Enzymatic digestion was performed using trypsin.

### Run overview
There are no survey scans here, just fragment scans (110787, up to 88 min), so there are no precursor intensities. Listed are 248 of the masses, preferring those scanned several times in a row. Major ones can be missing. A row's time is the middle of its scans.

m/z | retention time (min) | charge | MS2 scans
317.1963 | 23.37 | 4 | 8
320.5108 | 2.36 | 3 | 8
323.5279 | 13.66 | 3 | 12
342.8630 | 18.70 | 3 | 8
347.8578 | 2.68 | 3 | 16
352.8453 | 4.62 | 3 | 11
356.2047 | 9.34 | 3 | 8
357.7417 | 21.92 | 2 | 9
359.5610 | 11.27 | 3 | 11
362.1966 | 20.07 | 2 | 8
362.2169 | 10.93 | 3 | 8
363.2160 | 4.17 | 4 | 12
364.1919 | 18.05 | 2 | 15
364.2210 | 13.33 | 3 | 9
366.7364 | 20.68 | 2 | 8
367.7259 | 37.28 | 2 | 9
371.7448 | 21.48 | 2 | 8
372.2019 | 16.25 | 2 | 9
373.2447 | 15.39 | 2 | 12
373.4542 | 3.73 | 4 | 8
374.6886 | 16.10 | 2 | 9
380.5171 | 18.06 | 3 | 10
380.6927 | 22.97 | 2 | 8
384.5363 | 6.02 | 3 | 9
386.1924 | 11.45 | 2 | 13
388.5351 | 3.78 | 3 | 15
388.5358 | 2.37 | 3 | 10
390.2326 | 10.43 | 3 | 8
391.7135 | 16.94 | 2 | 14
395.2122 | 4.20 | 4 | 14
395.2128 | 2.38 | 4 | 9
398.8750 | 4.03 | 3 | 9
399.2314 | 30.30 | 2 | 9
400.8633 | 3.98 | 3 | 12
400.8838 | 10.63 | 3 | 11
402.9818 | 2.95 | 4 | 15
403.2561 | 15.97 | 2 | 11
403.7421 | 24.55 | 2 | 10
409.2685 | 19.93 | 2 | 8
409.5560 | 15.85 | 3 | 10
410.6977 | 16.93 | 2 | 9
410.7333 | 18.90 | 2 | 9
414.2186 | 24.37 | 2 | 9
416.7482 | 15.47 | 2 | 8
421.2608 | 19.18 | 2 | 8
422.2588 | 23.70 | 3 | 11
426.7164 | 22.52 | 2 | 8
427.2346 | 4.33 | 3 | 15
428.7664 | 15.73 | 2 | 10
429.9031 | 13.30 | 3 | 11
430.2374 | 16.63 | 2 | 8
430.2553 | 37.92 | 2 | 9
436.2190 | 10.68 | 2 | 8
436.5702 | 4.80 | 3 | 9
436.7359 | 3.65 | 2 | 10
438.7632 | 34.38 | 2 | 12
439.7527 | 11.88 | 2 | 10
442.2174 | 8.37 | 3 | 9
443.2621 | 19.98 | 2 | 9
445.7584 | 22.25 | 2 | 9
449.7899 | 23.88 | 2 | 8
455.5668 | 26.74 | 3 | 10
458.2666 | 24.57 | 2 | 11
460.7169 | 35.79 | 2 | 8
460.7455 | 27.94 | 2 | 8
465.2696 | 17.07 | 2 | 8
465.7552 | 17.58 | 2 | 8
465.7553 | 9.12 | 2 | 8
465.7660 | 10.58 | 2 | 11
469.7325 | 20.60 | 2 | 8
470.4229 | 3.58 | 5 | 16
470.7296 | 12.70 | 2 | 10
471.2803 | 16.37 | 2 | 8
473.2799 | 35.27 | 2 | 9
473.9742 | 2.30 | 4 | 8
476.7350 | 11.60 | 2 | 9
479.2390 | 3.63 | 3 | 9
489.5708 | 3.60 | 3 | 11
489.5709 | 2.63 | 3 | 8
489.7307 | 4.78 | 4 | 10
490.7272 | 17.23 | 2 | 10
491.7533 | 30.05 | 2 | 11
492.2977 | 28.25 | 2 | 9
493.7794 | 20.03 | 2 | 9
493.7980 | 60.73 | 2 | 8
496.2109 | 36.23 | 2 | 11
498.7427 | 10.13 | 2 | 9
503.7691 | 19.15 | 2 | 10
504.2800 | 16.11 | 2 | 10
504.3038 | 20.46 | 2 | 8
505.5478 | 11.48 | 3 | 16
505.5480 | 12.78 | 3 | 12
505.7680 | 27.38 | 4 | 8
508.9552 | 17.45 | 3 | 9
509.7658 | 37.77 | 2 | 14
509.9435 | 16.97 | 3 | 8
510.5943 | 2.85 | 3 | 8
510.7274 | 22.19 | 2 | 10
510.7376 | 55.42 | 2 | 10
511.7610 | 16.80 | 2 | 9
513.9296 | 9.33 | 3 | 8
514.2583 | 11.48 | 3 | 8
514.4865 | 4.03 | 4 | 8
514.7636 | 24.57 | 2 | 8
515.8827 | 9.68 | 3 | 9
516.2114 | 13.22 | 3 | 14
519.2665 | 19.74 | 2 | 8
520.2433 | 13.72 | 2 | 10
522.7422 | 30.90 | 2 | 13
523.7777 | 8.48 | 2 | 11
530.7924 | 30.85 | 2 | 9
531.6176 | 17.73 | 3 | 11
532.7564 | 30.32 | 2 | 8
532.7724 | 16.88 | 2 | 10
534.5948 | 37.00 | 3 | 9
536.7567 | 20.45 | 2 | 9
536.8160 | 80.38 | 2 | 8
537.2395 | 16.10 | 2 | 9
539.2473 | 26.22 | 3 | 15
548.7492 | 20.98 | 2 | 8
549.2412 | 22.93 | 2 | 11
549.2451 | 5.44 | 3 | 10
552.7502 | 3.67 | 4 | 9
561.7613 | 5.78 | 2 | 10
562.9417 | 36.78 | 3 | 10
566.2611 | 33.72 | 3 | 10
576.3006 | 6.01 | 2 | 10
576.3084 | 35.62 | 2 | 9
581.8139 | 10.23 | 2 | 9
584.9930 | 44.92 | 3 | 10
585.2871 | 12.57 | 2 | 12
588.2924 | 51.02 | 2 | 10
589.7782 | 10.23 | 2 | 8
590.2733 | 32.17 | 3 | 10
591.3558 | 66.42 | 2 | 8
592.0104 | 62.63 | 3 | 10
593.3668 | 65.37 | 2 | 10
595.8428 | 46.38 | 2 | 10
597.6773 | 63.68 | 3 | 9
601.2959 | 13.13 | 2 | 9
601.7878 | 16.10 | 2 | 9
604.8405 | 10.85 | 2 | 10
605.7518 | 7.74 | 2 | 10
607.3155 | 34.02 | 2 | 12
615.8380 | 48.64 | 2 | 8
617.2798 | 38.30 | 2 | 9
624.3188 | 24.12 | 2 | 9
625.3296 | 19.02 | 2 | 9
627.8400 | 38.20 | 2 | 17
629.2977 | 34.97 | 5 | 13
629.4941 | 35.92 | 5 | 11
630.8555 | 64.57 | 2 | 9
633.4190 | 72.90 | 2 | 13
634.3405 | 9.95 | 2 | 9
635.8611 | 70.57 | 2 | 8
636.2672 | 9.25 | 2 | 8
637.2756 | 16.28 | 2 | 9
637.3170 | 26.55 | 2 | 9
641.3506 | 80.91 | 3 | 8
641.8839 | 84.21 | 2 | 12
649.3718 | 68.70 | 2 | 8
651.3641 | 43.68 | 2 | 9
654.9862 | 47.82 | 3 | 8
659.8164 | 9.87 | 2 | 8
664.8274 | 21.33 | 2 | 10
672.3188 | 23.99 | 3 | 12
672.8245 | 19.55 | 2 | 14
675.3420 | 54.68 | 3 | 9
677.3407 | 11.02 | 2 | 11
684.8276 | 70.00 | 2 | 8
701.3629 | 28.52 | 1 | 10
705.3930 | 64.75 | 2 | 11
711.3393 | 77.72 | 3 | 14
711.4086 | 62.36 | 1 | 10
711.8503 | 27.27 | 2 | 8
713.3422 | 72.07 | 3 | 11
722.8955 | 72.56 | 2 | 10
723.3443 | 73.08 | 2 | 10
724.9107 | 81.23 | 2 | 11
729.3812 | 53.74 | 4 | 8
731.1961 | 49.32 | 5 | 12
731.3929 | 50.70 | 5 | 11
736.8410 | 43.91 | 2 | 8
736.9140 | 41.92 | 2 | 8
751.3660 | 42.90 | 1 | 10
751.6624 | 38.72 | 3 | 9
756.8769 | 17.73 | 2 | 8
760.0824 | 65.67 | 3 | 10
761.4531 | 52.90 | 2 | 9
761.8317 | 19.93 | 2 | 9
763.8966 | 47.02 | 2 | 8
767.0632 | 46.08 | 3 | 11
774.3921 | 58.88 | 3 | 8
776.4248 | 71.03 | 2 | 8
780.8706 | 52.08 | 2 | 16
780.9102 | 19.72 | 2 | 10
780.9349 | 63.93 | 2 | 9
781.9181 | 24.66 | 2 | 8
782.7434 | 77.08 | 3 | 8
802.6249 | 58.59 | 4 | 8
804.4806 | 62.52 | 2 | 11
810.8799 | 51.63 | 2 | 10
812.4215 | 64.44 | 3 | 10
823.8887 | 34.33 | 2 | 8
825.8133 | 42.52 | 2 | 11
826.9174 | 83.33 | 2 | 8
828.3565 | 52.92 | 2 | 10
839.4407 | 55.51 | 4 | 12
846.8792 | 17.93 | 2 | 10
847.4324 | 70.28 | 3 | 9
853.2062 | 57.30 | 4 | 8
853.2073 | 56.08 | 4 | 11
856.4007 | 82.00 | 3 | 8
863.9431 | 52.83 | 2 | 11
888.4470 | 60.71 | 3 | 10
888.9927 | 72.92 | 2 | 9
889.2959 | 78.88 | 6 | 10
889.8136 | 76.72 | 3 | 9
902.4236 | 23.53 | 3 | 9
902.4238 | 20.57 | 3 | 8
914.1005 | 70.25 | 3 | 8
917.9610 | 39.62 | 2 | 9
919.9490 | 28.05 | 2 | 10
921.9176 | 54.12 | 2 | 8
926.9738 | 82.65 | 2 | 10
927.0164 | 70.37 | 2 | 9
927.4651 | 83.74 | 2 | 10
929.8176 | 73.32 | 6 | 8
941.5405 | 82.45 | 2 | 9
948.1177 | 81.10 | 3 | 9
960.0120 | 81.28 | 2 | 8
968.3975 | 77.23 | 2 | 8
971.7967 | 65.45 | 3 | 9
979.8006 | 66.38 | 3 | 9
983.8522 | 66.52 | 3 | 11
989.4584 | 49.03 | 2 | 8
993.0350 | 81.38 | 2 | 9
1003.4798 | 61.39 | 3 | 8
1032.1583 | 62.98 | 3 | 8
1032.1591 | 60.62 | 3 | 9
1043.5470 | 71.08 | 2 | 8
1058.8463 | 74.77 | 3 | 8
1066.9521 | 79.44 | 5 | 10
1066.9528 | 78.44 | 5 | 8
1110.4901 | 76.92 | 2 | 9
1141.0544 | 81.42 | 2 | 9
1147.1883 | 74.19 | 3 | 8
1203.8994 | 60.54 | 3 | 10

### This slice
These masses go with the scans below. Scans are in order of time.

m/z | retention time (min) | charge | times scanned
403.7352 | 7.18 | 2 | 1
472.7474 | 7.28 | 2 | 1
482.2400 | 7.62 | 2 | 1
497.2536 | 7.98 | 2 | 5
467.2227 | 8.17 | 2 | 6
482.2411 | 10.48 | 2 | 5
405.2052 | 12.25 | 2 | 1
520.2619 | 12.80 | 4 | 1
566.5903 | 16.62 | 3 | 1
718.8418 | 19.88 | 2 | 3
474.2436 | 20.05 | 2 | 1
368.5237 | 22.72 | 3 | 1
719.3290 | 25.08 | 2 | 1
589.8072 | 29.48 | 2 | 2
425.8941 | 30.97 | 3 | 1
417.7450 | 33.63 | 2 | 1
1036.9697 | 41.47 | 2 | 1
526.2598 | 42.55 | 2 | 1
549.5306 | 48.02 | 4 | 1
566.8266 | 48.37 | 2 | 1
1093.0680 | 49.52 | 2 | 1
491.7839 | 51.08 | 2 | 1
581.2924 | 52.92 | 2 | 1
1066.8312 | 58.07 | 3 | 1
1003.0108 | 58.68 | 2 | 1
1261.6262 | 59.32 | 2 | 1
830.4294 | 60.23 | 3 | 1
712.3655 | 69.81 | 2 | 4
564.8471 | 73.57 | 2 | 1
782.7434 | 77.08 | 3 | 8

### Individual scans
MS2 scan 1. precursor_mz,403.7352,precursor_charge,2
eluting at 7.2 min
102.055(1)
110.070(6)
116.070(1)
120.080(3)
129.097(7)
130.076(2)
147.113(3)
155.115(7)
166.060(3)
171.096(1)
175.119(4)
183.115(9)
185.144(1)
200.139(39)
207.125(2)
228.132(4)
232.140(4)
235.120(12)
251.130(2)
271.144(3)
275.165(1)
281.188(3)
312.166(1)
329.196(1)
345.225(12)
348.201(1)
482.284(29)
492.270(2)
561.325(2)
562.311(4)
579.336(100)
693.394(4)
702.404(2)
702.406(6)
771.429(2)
Interpreted peaks: 110.07 = immonium H | 175.12 = y1 | 200.14 = a2 | 207.13 = int PH-CO | 228.13 = b2 | 232.14 = y2 | 235.12 = int PH | 345.23 = y3 | 348.20 = int LPH | 482.28 = y4 | 562.31 = y5-NH3 | 579.34 = y5
ID: NLPHLGR 0.99

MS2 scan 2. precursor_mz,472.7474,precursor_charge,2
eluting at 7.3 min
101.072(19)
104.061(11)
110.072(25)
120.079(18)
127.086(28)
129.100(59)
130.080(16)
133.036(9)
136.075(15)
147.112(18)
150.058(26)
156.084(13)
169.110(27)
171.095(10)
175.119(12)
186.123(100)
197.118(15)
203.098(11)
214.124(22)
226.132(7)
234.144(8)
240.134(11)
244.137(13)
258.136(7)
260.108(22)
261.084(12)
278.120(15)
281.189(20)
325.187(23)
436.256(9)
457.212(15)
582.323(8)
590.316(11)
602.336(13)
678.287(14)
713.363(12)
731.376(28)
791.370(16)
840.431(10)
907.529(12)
Interpreted peaks: 101.07 = immonium Q | 150.06 = y1 | 186.12 = a2 | 260.11 = y2-H2O | 278.12 = y2 | 325.19 = b6-H2O^2 | 457.21 = y4-NH3 | 602.34 = y5 | 713.36 = y6-H2O | 731.38 = y6
ID: NVEKPVQM 0.98

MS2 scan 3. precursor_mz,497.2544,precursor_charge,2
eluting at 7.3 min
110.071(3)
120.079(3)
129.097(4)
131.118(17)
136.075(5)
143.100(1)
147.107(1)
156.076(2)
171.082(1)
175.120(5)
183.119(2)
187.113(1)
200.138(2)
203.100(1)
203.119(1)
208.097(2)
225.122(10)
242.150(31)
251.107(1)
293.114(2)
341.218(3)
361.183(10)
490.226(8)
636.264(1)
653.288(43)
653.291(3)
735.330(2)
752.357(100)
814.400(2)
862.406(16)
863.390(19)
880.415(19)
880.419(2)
Interpreted peaks: 136.08 = immonium Y | 175.12 = y1 | 225.12 = b2-NH3 | 242.15 = b2 | 293.11 = int YE | 341.22 = b3 | 361.18 = y3 | 490.23 = y4 | 636.26 = y5-NH3 | 653.29 = y5 | 735.33 = y6-NH3 | 752.36 = y6 | 862.41 = y7-H2O | 863.39 = y7-NH3 | 880.42 = y7
ID: IQVYEGER 0.98

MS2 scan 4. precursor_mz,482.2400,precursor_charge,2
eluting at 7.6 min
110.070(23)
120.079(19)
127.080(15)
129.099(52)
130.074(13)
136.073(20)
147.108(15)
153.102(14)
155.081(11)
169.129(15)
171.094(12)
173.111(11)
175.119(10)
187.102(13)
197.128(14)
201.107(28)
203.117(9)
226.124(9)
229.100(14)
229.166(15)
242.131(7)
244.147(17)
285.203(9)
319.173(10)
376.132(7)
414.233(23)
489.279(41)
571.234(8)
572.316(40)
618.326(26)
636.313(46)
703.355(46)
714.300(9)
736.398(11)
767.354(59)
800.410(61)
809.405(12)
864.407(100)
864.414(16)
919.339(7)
Interpreted peaks: 175.12 = y1 | 197.13 = b2 | 319.17 = y3 | 489.28 = y5 | 572.32 = y6-CH4SO | 636.31 = y6 | 703.36 = y7-CH4SO | 767.35 = y7 | 800.41 = y8-CH4SO | 864.41 = y8
ID: VPMM[Oxidation]GISGR 0.99

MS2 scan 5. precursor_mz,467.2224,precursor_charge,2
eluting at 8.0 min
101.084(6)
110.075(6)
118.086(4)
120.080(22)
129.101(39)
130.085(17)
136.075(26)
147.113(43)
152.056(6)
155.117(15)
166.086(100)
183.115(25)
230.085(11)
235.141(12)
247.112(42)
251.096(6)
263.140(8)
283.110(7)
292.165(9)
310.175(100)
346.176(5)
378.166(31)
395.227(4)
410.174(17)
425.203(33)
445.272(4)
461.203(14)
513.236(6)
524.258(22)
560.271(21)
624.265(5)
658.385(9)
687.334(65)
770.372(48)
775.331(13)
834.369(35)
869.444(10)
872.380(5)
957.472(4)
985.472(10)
Interpreted peaks: 129.10 = y1-H2O | 130.09 = y1-NH3 | 136.08 = immonium Y | 147.11 = y1 | 247.11 = b2 | 263.14 = int YV | 292.17 = y2-H2O | 310.18 = y2 | 346.18 = b3-CH4SO | 378.17 = int YVD | 410.17 = b3 | 425.20 = y3 | 560.27 = b5-CH4SO | 624.27 = b5 | 687.33 = y5 | 770.37 = y6-CH4SO | 834.37 = y6
ID: VM[Oxidation]YVDYK 0.99

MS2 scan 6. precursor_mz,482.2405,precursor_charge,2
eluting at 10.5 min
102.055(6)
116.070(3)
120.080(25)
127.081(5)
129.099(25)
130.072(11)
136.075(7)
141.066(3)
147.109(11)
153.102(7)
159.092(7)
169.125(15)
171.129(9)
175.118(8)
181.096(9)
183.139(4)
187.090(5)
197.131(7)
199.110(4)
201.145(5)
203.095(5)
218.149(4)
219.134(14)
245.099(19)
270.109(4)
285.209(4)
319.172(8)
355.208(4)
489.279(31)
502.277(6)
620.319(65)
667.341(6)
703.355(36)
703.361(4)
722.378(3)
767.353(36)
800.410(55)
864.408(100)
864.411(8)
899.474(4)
The same precursor as scan 4, but 3 min later. A modification may sit on another residue here, which would move the fragments between the two sites. The peaks in common include that scan's b2, y1, y3, y5, y7 and y8.
Interpreted peaks: 175.12 = y1 | 197.13 = b2 | 319.17 = y3 | 489.28 = y5 | 620.32 = y6 | 703.36 = y7-CH4SO | 767.35 = y7 | 800.41 = y8-CH4SO | 864.41 = y8
ID: VPM[Oxidation]MGISGR 0.98

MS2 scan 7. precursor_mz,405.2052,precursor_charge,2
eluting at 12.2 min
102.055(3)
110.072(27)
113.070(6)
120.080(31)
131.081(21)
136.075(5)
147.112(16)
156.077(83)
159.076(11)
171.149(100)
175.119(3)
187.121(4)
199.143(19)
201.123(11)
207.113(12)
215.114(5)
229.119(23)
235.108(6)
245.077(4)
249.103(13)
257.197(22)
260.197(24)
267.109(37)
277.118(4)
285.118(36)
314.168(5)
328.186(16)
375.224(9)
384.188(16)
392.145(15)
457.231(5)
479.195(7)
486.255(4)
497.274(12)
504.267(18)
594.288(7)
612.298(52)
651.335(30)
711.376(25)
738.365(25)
Interpreted peaks: 102.06 = immonium E | 120.08 = immonium F | 131.08 = a2 | 147.11 = y1 | 159.08 = b2 | 260.20 = y2 | 375.22 = y3 | 392.15 = int FED | 486.26 = y4-H2O | 504.27 = y4 | 651.34 = y5 | 738.37 = y6
ID: ASFEDLK 0.99

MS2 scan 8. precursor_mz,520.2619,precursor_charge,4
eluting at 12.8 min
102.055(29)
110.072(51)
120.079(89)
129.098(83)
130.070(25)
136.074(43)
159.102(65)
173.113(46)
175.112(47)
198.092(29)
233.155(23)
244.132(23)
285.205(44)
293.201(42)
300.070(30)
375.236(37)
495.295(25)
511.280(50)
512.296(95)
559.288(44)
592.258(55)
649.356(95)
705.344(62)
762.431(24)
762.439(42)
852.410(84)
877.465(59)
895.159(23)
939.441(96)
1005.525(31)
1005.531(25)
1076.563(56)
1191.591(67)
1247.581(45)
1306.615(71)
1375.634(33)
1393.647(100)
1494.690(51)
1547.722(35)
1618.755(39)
Interpreted peaks: 110.07 = immonium H | 244.13 = int AAT | 375.24 = y3 | 495.30 = b6-H2O | 512.30 = y4 | 649.36 = y5 | 762.44 = y6 | 852.41 = b17^2 | 877.47 = y7 | 1005.53 = y8 | 1076.56 = y9 | 1191.59 = y10 | 1306.62 = y11 | 1375.63 = y12-H2O | 1393.65 = y12 | 1494.69 = y13 | 1547.72 = y14-H2O | 1618.76 = y15-H2O
ID: IGTGLAATSDDAQDIHHSIR 0.99

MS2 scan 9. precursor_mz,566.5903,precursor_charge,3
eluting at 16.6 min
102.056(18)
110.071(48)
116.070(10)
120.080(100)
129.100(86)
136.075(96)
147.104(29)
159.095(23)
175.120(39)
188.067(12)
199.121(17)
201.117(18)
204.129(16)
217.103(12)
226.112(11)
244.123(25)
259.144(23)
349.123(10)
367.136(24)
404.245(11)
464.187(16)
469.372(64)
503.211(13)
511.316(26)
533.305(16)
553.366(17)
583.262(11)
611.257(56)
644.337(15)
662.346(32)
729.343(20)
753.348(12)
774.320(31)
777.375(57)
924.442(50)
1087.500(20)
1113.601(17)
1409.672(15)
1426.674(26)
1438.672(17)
Interpreted peaks: 102.06 = immonium E | 110.07 = immonium H | 120.08 = immonium F | 136.08 = immonium Y | 175.12 = y1 | 349.12 = b3-H2O | 367.14 = b3 | 464.19 = b4 | 533.31 = y4 | 583.26 = a5 | 611.26 = b5 | 644.34 = y5-H2O | 662.35 = y5 | 774.32 = b6 | 777.38 = y6 | 924.44 = y7 | 1087.50 = y8
ID: HNDPFYFDEETKR 0.99

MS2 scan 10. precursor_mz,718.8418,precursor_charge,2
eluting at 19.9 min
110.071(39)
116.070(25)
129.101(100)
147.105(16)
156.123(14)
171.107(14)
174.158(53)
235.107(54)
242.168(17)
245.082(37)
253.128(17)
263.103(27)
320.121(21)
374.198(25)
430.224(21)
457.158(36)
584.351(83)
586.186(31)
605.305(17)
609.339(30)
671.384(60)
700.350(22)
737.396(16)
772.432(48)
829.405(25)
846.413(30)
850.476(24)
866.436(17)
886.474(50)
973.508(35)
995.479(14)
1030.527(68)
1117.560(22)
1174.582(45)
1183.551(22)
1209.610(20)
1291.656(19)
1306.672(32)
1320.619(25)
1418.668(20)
Interpreted peaks: 235.11 = a2 | 263.10 = b2 | 320.12 = b3 | 584.35 = y6 | 671.38 = y7 | 772.43 = y8 | 886.47 = y9 | 973.51 = y10 | 1030.53 = y11 | 1117.56 = y12 | 1174.58 = y13
ID: DFGSGSNTSPLGAAR 0.99

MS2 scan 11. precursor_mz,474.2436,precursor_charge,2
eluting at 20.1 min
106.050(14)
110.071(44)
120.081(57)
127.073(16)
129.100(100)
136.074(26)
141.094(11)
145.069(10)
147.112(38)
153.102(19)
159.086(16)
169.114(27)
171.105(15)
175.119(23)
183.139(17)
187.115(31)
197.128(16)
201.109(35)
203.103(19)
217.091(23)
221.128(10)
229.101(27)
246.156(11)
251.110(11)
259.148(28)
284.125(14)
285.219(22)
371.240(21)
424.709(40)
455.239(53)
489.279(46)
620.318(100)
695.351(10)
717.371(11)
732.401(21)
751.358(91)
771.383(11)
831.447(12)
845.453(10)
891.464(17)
Compared with scan 4, the neutral mass is about 15.99 Da lighter. The peaks in common include scan 4's b2, y1 and y5. Moved by the same mass: that scan's y6 to 620.32, y7 to 751.36.
Interpreted peaks: 175.12 = y1 | 197.13 = b2 | 424.71 = y8^2 | 489.28 = y5 | 620.32 = y6 | 751.36 = y7
ID: VPMMGISGR 0.99

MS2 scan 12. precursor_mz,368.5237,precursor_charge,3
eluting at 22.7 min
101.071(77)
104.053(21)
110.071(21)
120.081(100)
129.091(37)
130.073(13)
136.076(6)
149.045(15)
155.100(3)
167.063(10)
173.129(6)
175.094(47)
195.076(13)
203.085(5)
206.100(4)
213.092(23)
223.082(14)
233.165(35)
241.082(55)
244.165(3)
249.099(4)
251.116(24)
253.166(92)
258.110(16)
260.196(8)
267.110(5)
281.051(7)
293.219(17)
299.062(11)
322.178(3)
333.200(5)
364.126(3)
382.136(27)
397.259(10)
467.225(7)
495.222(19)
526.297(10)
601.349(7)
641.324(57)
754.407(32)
Interpreted peaks: 104.05 = immonium M | 110.07 = immonium H | 120.08 = immonium F | 203.09 = b2 | 260.20 = y2 | 364.13 = int DEH-H2O | 382.14 = int DEH | 397.26 = y3 | 495.22 = int IDEH | 526.30 = y4 | 641.32 = y5 | 754.41 = y6
ID: AMFIDEHLK 0.99

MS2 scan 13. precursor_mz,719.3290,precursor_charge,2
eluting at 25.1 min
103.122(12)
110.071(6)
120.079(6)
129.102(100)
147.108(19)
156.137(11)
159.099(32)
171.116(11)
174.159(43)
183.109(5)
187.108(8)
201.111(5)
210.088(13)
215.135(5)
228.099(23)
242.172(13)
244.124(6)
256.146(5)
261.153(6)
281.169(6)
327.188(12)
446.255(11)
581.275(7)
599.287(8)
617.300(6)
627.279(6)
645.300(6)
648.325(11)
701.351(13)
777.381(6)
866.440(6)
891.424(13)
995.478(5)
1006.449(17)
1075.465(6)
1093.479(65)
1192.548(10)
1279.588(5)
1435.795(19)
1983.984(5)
Interpreted peaks: 129.10 = y1-H2O | 228.10 = b3-H2O | 777.38 = y6 | 891.42 = y7 | 1006.45 = y8 | 1075.47 = y9-H2O | 1093.48 = y9 | 1192.55 = y10 | 1279.59 = y11
ID: ASSVSDNESDWLK 0.99

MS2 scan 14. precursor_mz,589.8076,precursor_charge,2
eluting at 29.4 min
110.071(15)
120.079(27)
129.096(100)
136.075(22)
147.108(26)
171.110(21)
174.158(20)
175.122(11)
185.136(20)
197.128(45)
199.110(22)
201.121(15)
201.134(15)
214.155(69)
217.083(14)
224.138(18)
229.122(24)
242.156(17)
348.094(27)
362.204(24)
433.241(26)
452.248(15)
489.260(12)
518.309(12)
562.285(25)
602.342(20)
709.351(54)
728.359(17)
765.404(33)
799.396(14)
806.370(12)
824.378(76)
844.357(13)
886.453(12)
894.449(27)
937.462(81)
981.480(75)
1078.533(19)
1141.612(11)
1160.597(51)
Interpreted peaks: 120.08 = immonium F | 214.16 = a2 | 224.14 = b2-H2O | 362.20 = y3 | 433.24 = y4 | 452.25 = b4-H2O | 562.29 = y5 | 709.35 = y6 | 728.36 = b6-H2O | 799.40 = b7-H2O | 806.37 = y7-H2O | 824.38 = y7 | 937.46 = y8
ID: QILDFEASQK 0.99
Likely interfering peptide: TPSEYIQWR, charge 2, m/z 590.29; its peaks: 199.11 = b2 | 489.26 = y3 | 602.34 = y4 | 765.40 = y5 | 894.45 = y6 | 981.48 = y7 | 1078.53 = y8

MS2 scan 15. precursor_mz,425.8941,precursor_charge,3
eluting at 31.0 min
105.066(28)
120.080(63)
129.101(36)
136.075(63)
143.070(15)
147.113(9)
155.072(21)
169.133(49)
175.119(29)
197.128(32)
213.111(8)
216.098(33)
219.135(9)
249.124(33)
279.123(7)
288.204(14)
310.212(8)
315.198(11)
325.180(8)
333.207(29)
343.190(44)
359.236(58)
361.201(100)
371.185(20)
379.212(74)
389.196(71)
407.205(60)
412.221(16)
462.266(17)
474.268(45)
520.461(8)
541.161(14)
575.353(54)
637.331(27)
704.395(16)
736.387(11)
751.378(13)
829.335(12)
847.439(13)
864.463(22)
Interpreted peaks: 136.08 = immonium Y | 175.12 = y1 | 216.10 = b2 | 288.20 = y2 | 310.21 = int PVL | 359.24 = y3 | 412.22 = b4 | 474.27 = y4 | 637.33 = y5 | 751.38 = y6 | 847.44 = y7-NH3 | 864.46 = y7
ID: SQPVLNYDALR 0.99

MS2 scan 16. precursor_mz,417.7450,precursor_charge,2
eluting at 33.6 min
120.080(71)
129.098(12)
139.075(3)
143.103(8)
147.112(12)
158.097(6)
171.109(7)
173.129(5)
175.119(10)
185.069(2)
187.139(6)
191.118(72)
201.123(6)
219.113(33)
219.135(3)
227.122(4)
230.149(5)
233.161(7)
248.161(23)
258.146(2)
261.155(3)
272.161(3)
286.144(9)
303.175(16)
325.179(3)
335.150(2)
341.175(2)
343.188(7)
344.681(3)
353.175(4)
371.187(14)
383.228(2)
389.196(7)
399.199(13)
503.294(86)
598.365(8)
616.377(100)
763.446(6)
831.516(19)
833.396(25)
Interpreted peaks: 120.08 = immonium F | 173.13 = int LS-CO | 175.12 = y1 | 191.12 = a2 | 201.12 = int LS | 219.11 = b2 | 258.15 = int SLG | 303.18 = y3 | 503.29 = y5 | 598.37 = y6-H2O | 616.38 = y6 | 763.45 = y7
ID: AFLSLGAR 0.99

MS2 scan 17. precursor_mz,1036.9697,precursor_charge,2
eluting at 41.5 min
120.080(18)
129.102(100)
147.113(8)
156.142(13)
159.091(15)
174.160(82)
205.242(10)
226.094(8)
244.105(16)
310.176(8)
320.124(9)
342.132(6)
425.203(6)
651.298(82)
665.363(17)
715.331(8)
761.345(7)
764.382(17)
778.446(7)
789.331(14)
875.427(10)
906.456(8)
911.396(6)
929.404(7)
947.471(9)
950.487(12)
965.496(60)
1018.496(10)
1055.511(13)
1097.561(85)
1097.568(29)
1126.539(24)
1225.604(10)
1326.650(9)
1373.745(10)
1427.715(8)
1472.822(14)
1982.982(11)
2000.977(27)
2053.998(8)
Interpreted peaks: 129.10 = y1-H2O | 147.11 = y1 | 159.09 = immonium W | 310.18 = y2 | 342.13 = int PED | 425.20 = y3 | 651.30 = y5 | 764.38 = y6 | 929.40 = b8-H2O | 1055.51 = y8 | 1126.54 = y9 | 1225.60 = y10 | 1326.65 = y11 | 1427.72 = y12
ID: ENWSETTVAYQIPEDYK 0.90

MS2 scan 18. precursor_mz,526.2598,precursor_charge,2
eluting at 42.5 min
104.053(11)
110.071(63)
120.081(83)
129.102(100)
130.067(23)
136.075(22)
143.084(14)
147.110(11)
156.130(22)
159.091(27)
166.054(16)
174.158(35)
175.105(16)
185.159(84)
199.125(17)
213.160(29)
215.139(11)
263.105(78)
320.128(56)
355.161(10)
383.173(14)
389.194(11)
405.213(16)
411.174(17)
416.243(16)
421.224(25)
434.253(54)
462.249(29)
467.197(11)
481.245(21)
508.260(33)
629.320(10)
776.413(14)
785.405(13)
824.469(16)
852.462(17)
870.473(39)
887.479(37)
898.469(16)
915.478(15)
Interpreted peaks: 104.05 = immonium M | 120.08 = immonium F | 166.05 = y1 | 213.16 = b2 | 263.11 = y2 | 320.13 = y3 | 405.21 = int VTFG | 467.20 = y4
ID: VIGDVTFGPM[Oxidation] 0.98

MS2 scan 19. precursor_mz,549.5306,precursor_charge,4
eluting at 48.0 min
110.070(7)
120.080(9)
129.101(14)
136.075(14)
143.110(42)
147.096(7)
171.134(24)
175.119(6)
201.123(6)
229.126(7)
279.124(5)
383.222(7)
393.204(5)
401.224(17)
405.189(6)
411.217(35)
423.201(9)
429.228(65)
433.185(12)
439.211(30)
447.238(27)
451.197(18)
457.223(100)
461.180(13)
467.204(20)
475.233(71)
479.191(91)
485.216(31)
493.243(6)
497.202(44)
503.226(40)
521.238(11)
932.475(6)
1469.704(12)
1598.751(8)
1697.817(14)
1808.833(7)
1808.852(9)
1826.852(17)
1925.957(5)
Interpreted peaks: 110.07 = immonium H | 932.48 = y8 | 1469.70 = y12 | 1598.75 = y13 | 1697.82 = y14 | 1808.85 = y15-H2O | 1826.85 = y15 | 1925.96 = y16
ID: GIVVEVEHDWVDKLNDAEK 0.90

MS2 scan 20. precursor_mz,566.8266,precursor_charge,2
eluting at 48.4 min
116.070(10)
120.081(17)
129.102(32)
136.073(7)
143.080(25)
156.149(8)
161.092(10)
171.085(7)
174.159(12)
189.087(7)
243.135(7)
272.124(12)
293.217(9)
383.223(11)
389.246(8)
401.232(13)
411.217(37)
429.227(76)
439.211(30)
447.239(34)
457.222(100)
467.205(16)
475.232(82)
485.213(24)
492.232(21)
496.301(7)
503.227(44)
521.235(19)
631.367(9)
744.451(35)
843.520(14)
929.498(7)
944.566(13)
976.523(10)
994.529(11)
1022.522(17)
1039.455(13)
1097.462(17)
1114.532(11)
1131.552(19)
Interpreted peaks: 129.10 = y1-H2O | 161.09 = a2 | 189.09 = b2 | 272.12 = b3-H2O | 631.37 = y5 | 744.45 = y6 | 843.52 = y7 | 944.57 = y8
ID: STTVLEILEK 0.90

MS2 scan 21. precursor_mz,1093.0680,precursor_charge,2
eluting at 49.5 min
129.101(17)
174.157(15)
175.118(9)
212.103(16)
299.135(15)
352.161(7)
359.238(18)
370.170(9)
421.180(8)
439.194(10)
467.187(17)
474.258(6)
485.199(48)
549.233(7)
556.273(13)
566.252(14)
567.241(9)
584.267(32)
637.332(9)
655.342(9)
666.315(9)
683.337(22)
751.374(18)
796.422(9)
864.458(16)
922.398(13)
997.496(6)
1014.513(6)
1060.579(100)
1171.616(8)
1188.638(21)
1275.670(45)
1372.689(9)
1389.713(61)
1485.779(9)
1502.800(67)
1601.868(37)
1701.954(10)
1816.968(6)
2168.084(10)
Against scan 15, this peptide measures about 909.46 Da heavier. Recurring here: that scan's y1, y3, y5, y6 and y7.
Interpreted peaks: 175.12 = y1 | 212.10 = b2 | 299.14 = b3 | 352.16 = b4-H2O | 359.24 = y3 | 370.17 = b4 | 467.19 = b5-H2O | 485.20 = b5 | 556.27 = a6 | 566.25 = b6-H2O | 567.24 = b6-NH3 | 584.27 = b6 | 637.33 = y5 | 655.34 = a7 | 666.32 = b7-NH3 | 683.34 = b7 | 751.37 = y6 | 796.42 = b8 | 864.46 = y7 | 997.50 = b10 | 1060.58 = y9 | 1171.62 = y10-NH3 | 1188.64 = y10 | 1275.67 = y11 | 1372.69 = y12-NH3 | 1389.71 = y12 | 1485.78 = y13-NH3 | 1502.80 = y13 | 1601.87 = y14
ID: PNSADVVLNSQPVLNYDALR 0.95

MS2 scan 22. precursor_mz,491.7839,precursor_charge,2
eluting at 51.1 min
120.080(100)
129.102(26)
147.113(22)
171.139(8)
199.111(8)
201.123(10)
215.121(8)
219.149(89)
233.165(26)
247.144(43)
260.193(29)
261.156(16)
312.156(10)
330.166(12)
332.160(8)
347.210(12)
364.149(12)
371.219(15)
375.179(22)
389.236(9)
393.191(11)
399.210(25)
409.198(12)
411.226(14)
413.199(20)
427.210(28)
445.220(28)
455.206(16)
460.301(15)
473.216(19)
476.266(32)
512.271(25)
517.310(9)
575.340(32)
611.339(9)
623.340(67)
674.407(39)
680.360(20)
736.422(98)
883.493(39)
Interpreted peaks: 120.08 = immonium F | 129.10 = y1-H2O | 147.11 = y1 | 219.15 = a2 | 247.14 = b2 | 260.19 = y2 | 312.16 = int SEL-H2O | 330.17 = int SEL | 364.15 = int FSE | 389.24 = y3 | 476.27 = y4 | 623.34 = y5 | 736.42 = y6 | 883.49 = y7
ID: VFIFSELK 0.99

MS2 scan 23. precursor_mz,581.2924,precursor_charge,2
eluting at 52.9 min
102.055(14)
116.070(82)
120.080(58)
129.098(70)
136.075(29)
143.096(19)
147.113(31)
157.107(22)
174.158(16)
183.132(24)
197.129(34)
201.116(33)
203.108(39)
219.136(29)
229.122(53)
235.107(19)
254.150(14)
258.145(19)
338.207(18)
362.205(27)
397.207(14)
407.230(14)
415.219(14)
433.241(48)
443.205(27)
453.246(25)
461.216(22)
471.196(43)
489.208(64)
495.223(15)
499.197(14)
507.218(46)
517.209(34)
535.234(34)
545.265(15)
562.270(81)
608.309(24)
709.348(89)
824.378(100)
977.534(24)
Against scan 14, the neutral mass is about 17.03 Da lighter. The peaks in common include scan 14's y3, y4, y6 and y7.
Interpreted peaks: 102.06 = immonium E | 120.08 = immonium F | 147.11 = y1 | 197.13 = a2 | 258.15 = y2-NH3 | 338.21 = b3 | 362.21 = y3 | 433.24 = y4 | 709.35 = y6 | 824.38 = y7
ID: [Gln->pyro-Glu]-QILDFEASQK 0.99

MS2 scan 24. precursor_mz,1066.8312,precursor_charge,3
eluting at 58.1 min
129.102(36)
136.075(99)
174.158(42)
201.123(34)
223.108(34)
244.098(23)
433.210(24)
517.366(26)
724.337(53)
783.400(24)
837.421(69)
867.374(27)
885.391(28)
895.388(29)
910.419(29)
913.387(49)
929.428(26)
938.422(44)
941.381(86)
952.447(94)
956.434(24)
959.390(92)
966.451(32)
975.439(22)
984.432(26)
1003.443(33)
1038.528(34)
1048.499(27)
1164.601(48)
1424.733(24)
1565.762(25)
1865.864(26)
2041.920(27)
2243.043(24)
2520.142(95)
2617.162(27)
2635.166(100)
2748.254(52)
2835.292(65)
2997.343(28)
Interpreted peaks: 136.08 = immonium Y | 201.12 = b2 | 433.21 = b4-H2O | 724.34 = y6 | 837.42 = y7 | 938.42 = b9-H2O | 952.45 = y8 | 956.43 = b9 | 1048.50 = y9-NH3 | 1164.60 = y10 | 1565.76 = y14 | 1865.86 = y16 | 2243.04 = y19 | 2520.14 = y22 | 2617.16 = y23-H2O | 2635.17 = y23 | 2748.25 = y24 | 2835.29 = y25
ID: ISYSLDGGYTFEHYTDNAVLDINSSNFR 0.90

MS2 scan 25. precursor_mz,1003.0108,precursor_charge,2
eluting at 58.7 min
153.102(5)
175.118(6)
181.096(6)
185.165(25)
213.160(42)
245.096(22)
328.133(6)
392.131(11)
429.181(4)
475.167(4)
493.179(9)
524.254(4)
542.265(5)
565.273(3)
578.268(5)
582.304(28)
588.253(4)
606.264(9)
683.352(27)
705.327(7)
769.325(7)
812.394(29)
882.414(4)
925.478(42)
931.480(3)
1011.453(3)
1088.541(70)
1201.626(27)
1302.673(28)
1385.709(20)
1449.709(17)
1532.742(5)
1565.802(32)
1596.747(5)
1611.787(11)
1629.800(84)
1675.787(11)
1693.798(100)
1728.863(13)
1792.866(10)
Interpreted peaks: 175.12 = y1 | 185.17 = a2 | 213.16 = b2 | 245.10 = int PM[Oxidation] | 392.13 = int PM[Oxidation]M[Oxidation] | 493.18 = int PM[Oxidation]M[Oxidation]T | 565.27 = y4-NH3 | 582.30 = y4 | 606.26 = int PM[Oxidation]M[Oxidation]TL | 683.35 = y5 | 769.33 = int PM[Oxidation]M[Oxidation]TLY | 812.39 = y6 | 925.48 = y7 | 1088.54 = y8 | 1201.63 = y9 | 1302.67 = y10 | 1385.71 = y11-CH4SO | 1449.71 = y11 | 1532.74 = y12-CH4SO | 1596.75 = y12 | 1629.80 = y13-CH4SO | 1675.79 = y13-H2O | 1693.80 = y13 | 1728.86 = y14-CH4SO | 1792.87 = y14
ID: VIVPM[Oxidation]M[Oxidation]TLYLETPYFR 0.99

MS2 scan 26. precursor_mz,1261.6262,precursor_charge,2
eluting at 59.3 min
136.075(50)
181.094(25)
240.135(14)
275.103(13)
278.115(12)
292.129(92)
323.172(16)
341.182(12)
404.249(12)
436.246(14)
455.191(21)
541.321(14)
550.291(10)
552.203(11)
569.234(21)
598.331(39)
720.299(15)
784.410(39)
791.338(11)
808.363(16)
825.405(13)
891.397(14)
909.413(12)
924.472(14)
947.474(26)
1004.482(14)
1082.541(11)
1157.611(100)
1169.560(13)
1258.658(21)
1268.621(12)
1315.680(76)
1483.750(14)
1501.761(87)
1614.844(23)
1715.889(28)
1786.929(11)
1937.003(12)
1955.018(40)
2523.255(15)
Interpreted peaks: 136.08 = immonium Y | 278.12 = b2 | 947.47 = b9-NH3
ID: NYSRTLSAATEALHADN[Deamidated]INDKSK via the M+2 peak 0.20 / NYSRTLSAATEALHADNINDKSK via the M+3 peak 0.20 / NYSRTLSAATEALHADNIN[Deamidated]DKSK via the M+2 peak 0.15 / anything else 0.45
Either deamidation, or the instrument picked a heavier isotope.

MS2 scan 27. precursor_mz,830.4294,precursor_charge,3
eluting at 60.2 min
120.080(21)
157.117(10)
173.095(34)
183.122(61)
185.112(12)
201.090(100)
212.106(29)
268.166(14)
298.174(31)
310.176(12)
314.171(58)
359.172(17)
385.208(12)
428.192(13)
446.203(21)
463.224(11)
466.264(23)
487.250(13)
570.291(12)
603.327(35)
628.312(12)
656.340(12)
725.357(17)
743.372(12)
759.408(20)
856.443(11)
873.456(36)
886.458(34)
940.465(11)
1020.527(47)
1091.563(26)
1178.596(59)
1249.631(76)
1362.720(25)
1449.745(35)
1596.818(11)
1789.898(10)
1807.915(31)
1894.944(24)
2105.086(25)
Interpreted peaks: 120.08 = immonium F | 201.09 = b2 | 298.17 = int PIS | 310.18 = y2 | 314.17 = b3 | 359.17 = int PNF | 385.21 = b4 | 446.20 = int SPNF | 466.26 = y4 | 603.33 = y5 | 656.34 = int PISPNF | 873.46 = y8 | 1020.53 = y9 | 1091.56 = y10 | 1178.60 = y11 | 1249.63 = y12 | 1362.72 = y13 | 1449.75 = y14 | 1596.82 = y15 | 1789.90 = y17-H2O | 1807.92 = y17 | 1894.94 = y18 | 2105.09 = y20
ID: EALAPISPNFSIASAFGNVHGVYK 0.98

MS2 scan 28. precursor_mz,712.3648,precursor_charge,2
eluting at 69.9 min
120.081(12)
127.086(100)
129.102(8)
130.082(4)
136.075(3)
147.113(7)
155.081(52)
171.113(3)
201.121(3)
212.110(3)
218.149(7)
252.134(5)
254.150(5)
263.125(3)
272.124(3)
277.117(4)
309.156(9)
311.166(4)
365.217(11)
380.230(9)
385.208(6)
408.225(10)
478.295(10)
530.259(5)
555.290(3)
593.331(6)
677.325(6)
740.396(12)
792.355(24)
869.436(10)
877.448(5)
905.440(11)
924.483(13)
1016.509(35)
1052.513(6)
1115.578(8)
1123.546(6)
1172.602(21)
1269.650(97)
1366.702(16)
Interpreted peaks: nothing assigned
ID: none found

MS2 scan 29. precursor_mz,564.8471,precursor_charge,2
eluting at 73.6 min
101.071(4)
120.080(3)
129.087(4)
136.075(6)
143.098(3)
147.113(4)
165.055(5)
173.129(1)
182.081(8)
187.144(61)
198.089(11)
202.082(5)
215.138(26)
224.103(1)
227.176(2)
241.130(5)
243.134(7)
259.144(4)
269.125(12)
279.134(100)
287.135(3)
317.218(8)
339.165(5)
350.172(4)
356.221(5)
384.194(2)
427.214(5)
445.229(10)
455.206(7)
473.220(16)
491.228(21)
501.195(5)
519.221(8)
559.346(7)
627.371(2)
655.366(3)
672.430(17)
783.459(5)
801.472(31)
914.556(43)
Interpreted peaks: 147.11 = y1 | 187.14 = a2 | 215.14 = b2 | 227.18 = int LI | 243.13 = int IE | 317.22 = y3 | 356.22 = int LIE | 559.35 = y5 | 672.43 = y6 | 783.46 = y7-H2O | 801.47 = y7 | 914.56 = y8
ID: TLIELLEGLK 0.99

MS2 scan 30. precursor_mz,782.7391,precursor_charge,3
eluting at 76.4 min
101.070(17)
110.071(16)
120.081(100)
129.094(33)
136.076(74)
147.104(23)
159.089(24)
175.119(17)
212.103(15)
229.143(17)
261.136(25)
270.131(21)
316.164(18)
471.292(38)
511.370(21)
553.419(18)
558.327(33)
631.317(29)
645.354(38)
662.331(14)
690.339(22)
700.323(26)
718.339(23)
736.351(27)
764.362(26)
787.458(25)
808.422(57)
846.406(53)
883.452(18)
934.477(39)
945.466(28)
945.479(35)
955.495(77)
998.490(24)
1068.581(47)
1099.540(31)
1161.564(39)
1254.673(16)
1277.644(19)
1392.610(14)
Interpreted peaks: 101.07 = immonium Q | 120.08 = immonium F | 136.08 = immonium Y | 212.10 = int PN | 471.29 = y4 | 558.33 = y5 | 631.32 = b6 | 645.35 = y6 | 700.32 = b7-H2O | 718.34 = b7 | 808.42 = y7 | 846.41 = b8 | 945.47 = b9 | 955.50 = y8 | 1068.58 = y9 | 1161.56 = b11-H2O | 1254.67 = y11
ID: IM[Oxidation]AVAESQVFSVLFYSSPNLK 0.99

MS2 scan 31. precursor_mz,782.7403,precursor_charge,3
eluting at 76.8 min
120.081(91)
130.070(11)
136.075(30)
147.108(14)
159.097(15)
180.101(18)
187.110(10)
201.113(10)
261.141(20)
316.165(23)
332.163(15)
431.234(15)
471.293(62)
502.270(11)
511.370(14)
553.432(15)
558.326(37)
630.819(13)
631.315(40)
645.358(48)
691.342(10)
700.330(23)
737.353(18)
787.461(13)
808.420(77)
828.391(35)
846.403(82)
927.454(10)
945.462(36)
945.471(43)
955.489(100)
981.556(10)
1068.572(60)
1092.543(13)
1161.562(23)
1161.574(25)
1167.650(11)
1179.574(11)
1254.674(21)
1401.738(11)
The same precursor as scan 30 and at about the same time. Shared peaks include that scan's b9, y4, y5, y6, y7, y8, y9 and y11.
Interpreted peaks: 120.08 = immonium F | 136.08 = immonium Y | 187.11 = int SV | 332.16 = b3 | 431.23 = b4 | 471.29 = y4 | 502.27 = b5 | 558.33 = y5 | 631.32 = b6 | 645.36 = y6 | 700.33 = b7-H2O | 808.42 = y7 | 828.39 = b8-H2O | 846.40 = b8 | 927.45 = b9-H2O | 945.47 = b9 | 955.49 = y8 | 1068.57 = y9 | 1092.54 = b10 | 1161.56 = b11-H2O | 1167.65 = y10 | 1179.57 = b11 | 1254.67 = y11 | 1401.74 = y12
ID: IM[Oxidation]AVAESQVFSVLFYSSPNLK 0.99

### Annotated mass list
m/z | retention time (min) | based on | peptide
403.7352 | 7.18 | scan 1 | NLPHLGR
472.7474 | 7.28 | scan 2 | NVEKPVQM
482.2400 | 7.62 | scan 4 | VPMM[Oxidation]GISGR
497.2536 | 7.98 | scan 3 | IQVYEGER
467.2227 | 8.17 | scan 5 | VM[Oxidation]YVDYK
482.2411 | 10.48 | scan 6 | VPM[Oxidation]MGISGR
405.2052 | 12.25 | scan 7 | ASFEDLK
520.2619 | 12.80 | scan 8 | IGTGLAATSDDAQDIHHSIR
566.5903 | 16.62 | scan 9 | HNDPFYFDEETKR
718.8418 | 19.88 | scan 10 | DFGSGSNTSPLGAAR
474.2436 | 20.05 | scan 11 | VPMMGISGR
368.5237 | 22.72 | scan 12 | AMFIDEHLK
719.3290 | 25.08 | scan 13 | ASSVSDNESDWLK
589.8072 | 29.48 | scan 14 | QILDFEASQK
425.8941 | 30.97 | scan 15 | SQPVLNYDALR
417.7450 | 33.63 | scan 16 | AFLSLGAR
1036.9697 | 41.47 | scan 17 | ENWSETTVAYQIPEDYK
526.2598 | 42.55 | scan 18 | VIGDVTFGPM[Oxidation]
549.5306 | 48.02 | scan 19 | GIVVEVEHDWVDKLNDAEK
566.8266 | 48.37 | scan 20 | STTVLEILEK
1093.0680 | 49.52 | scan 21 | PNSADVVLNSQPVLNYDALR
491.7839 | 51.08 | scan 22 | VFIFSELK
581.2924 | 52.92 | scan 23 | [Gln->pyro-Glu]-QILDFEASQK
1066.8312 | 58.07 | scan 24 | ISYSLDGGYTFEHYTDNAVLDINSSNFR
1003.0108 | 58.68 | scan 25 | VIVPM[Oxidation]M[Oxidation]TLYLETPYFR
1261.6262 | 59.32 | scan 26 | NYSRTLSAATEALHADN[Deamidated]INDKSK via the M+2 peak (only a guess)
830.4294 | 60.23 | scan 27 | EALAPISPNFSIASAFGNVHGVYK
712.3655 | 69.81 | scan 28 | not assigned
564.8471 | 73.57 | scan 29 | TLIELLEGLK
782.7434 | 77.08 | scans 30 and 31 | IM[Oxidation]AVAESQVFSVLFYSSPNLK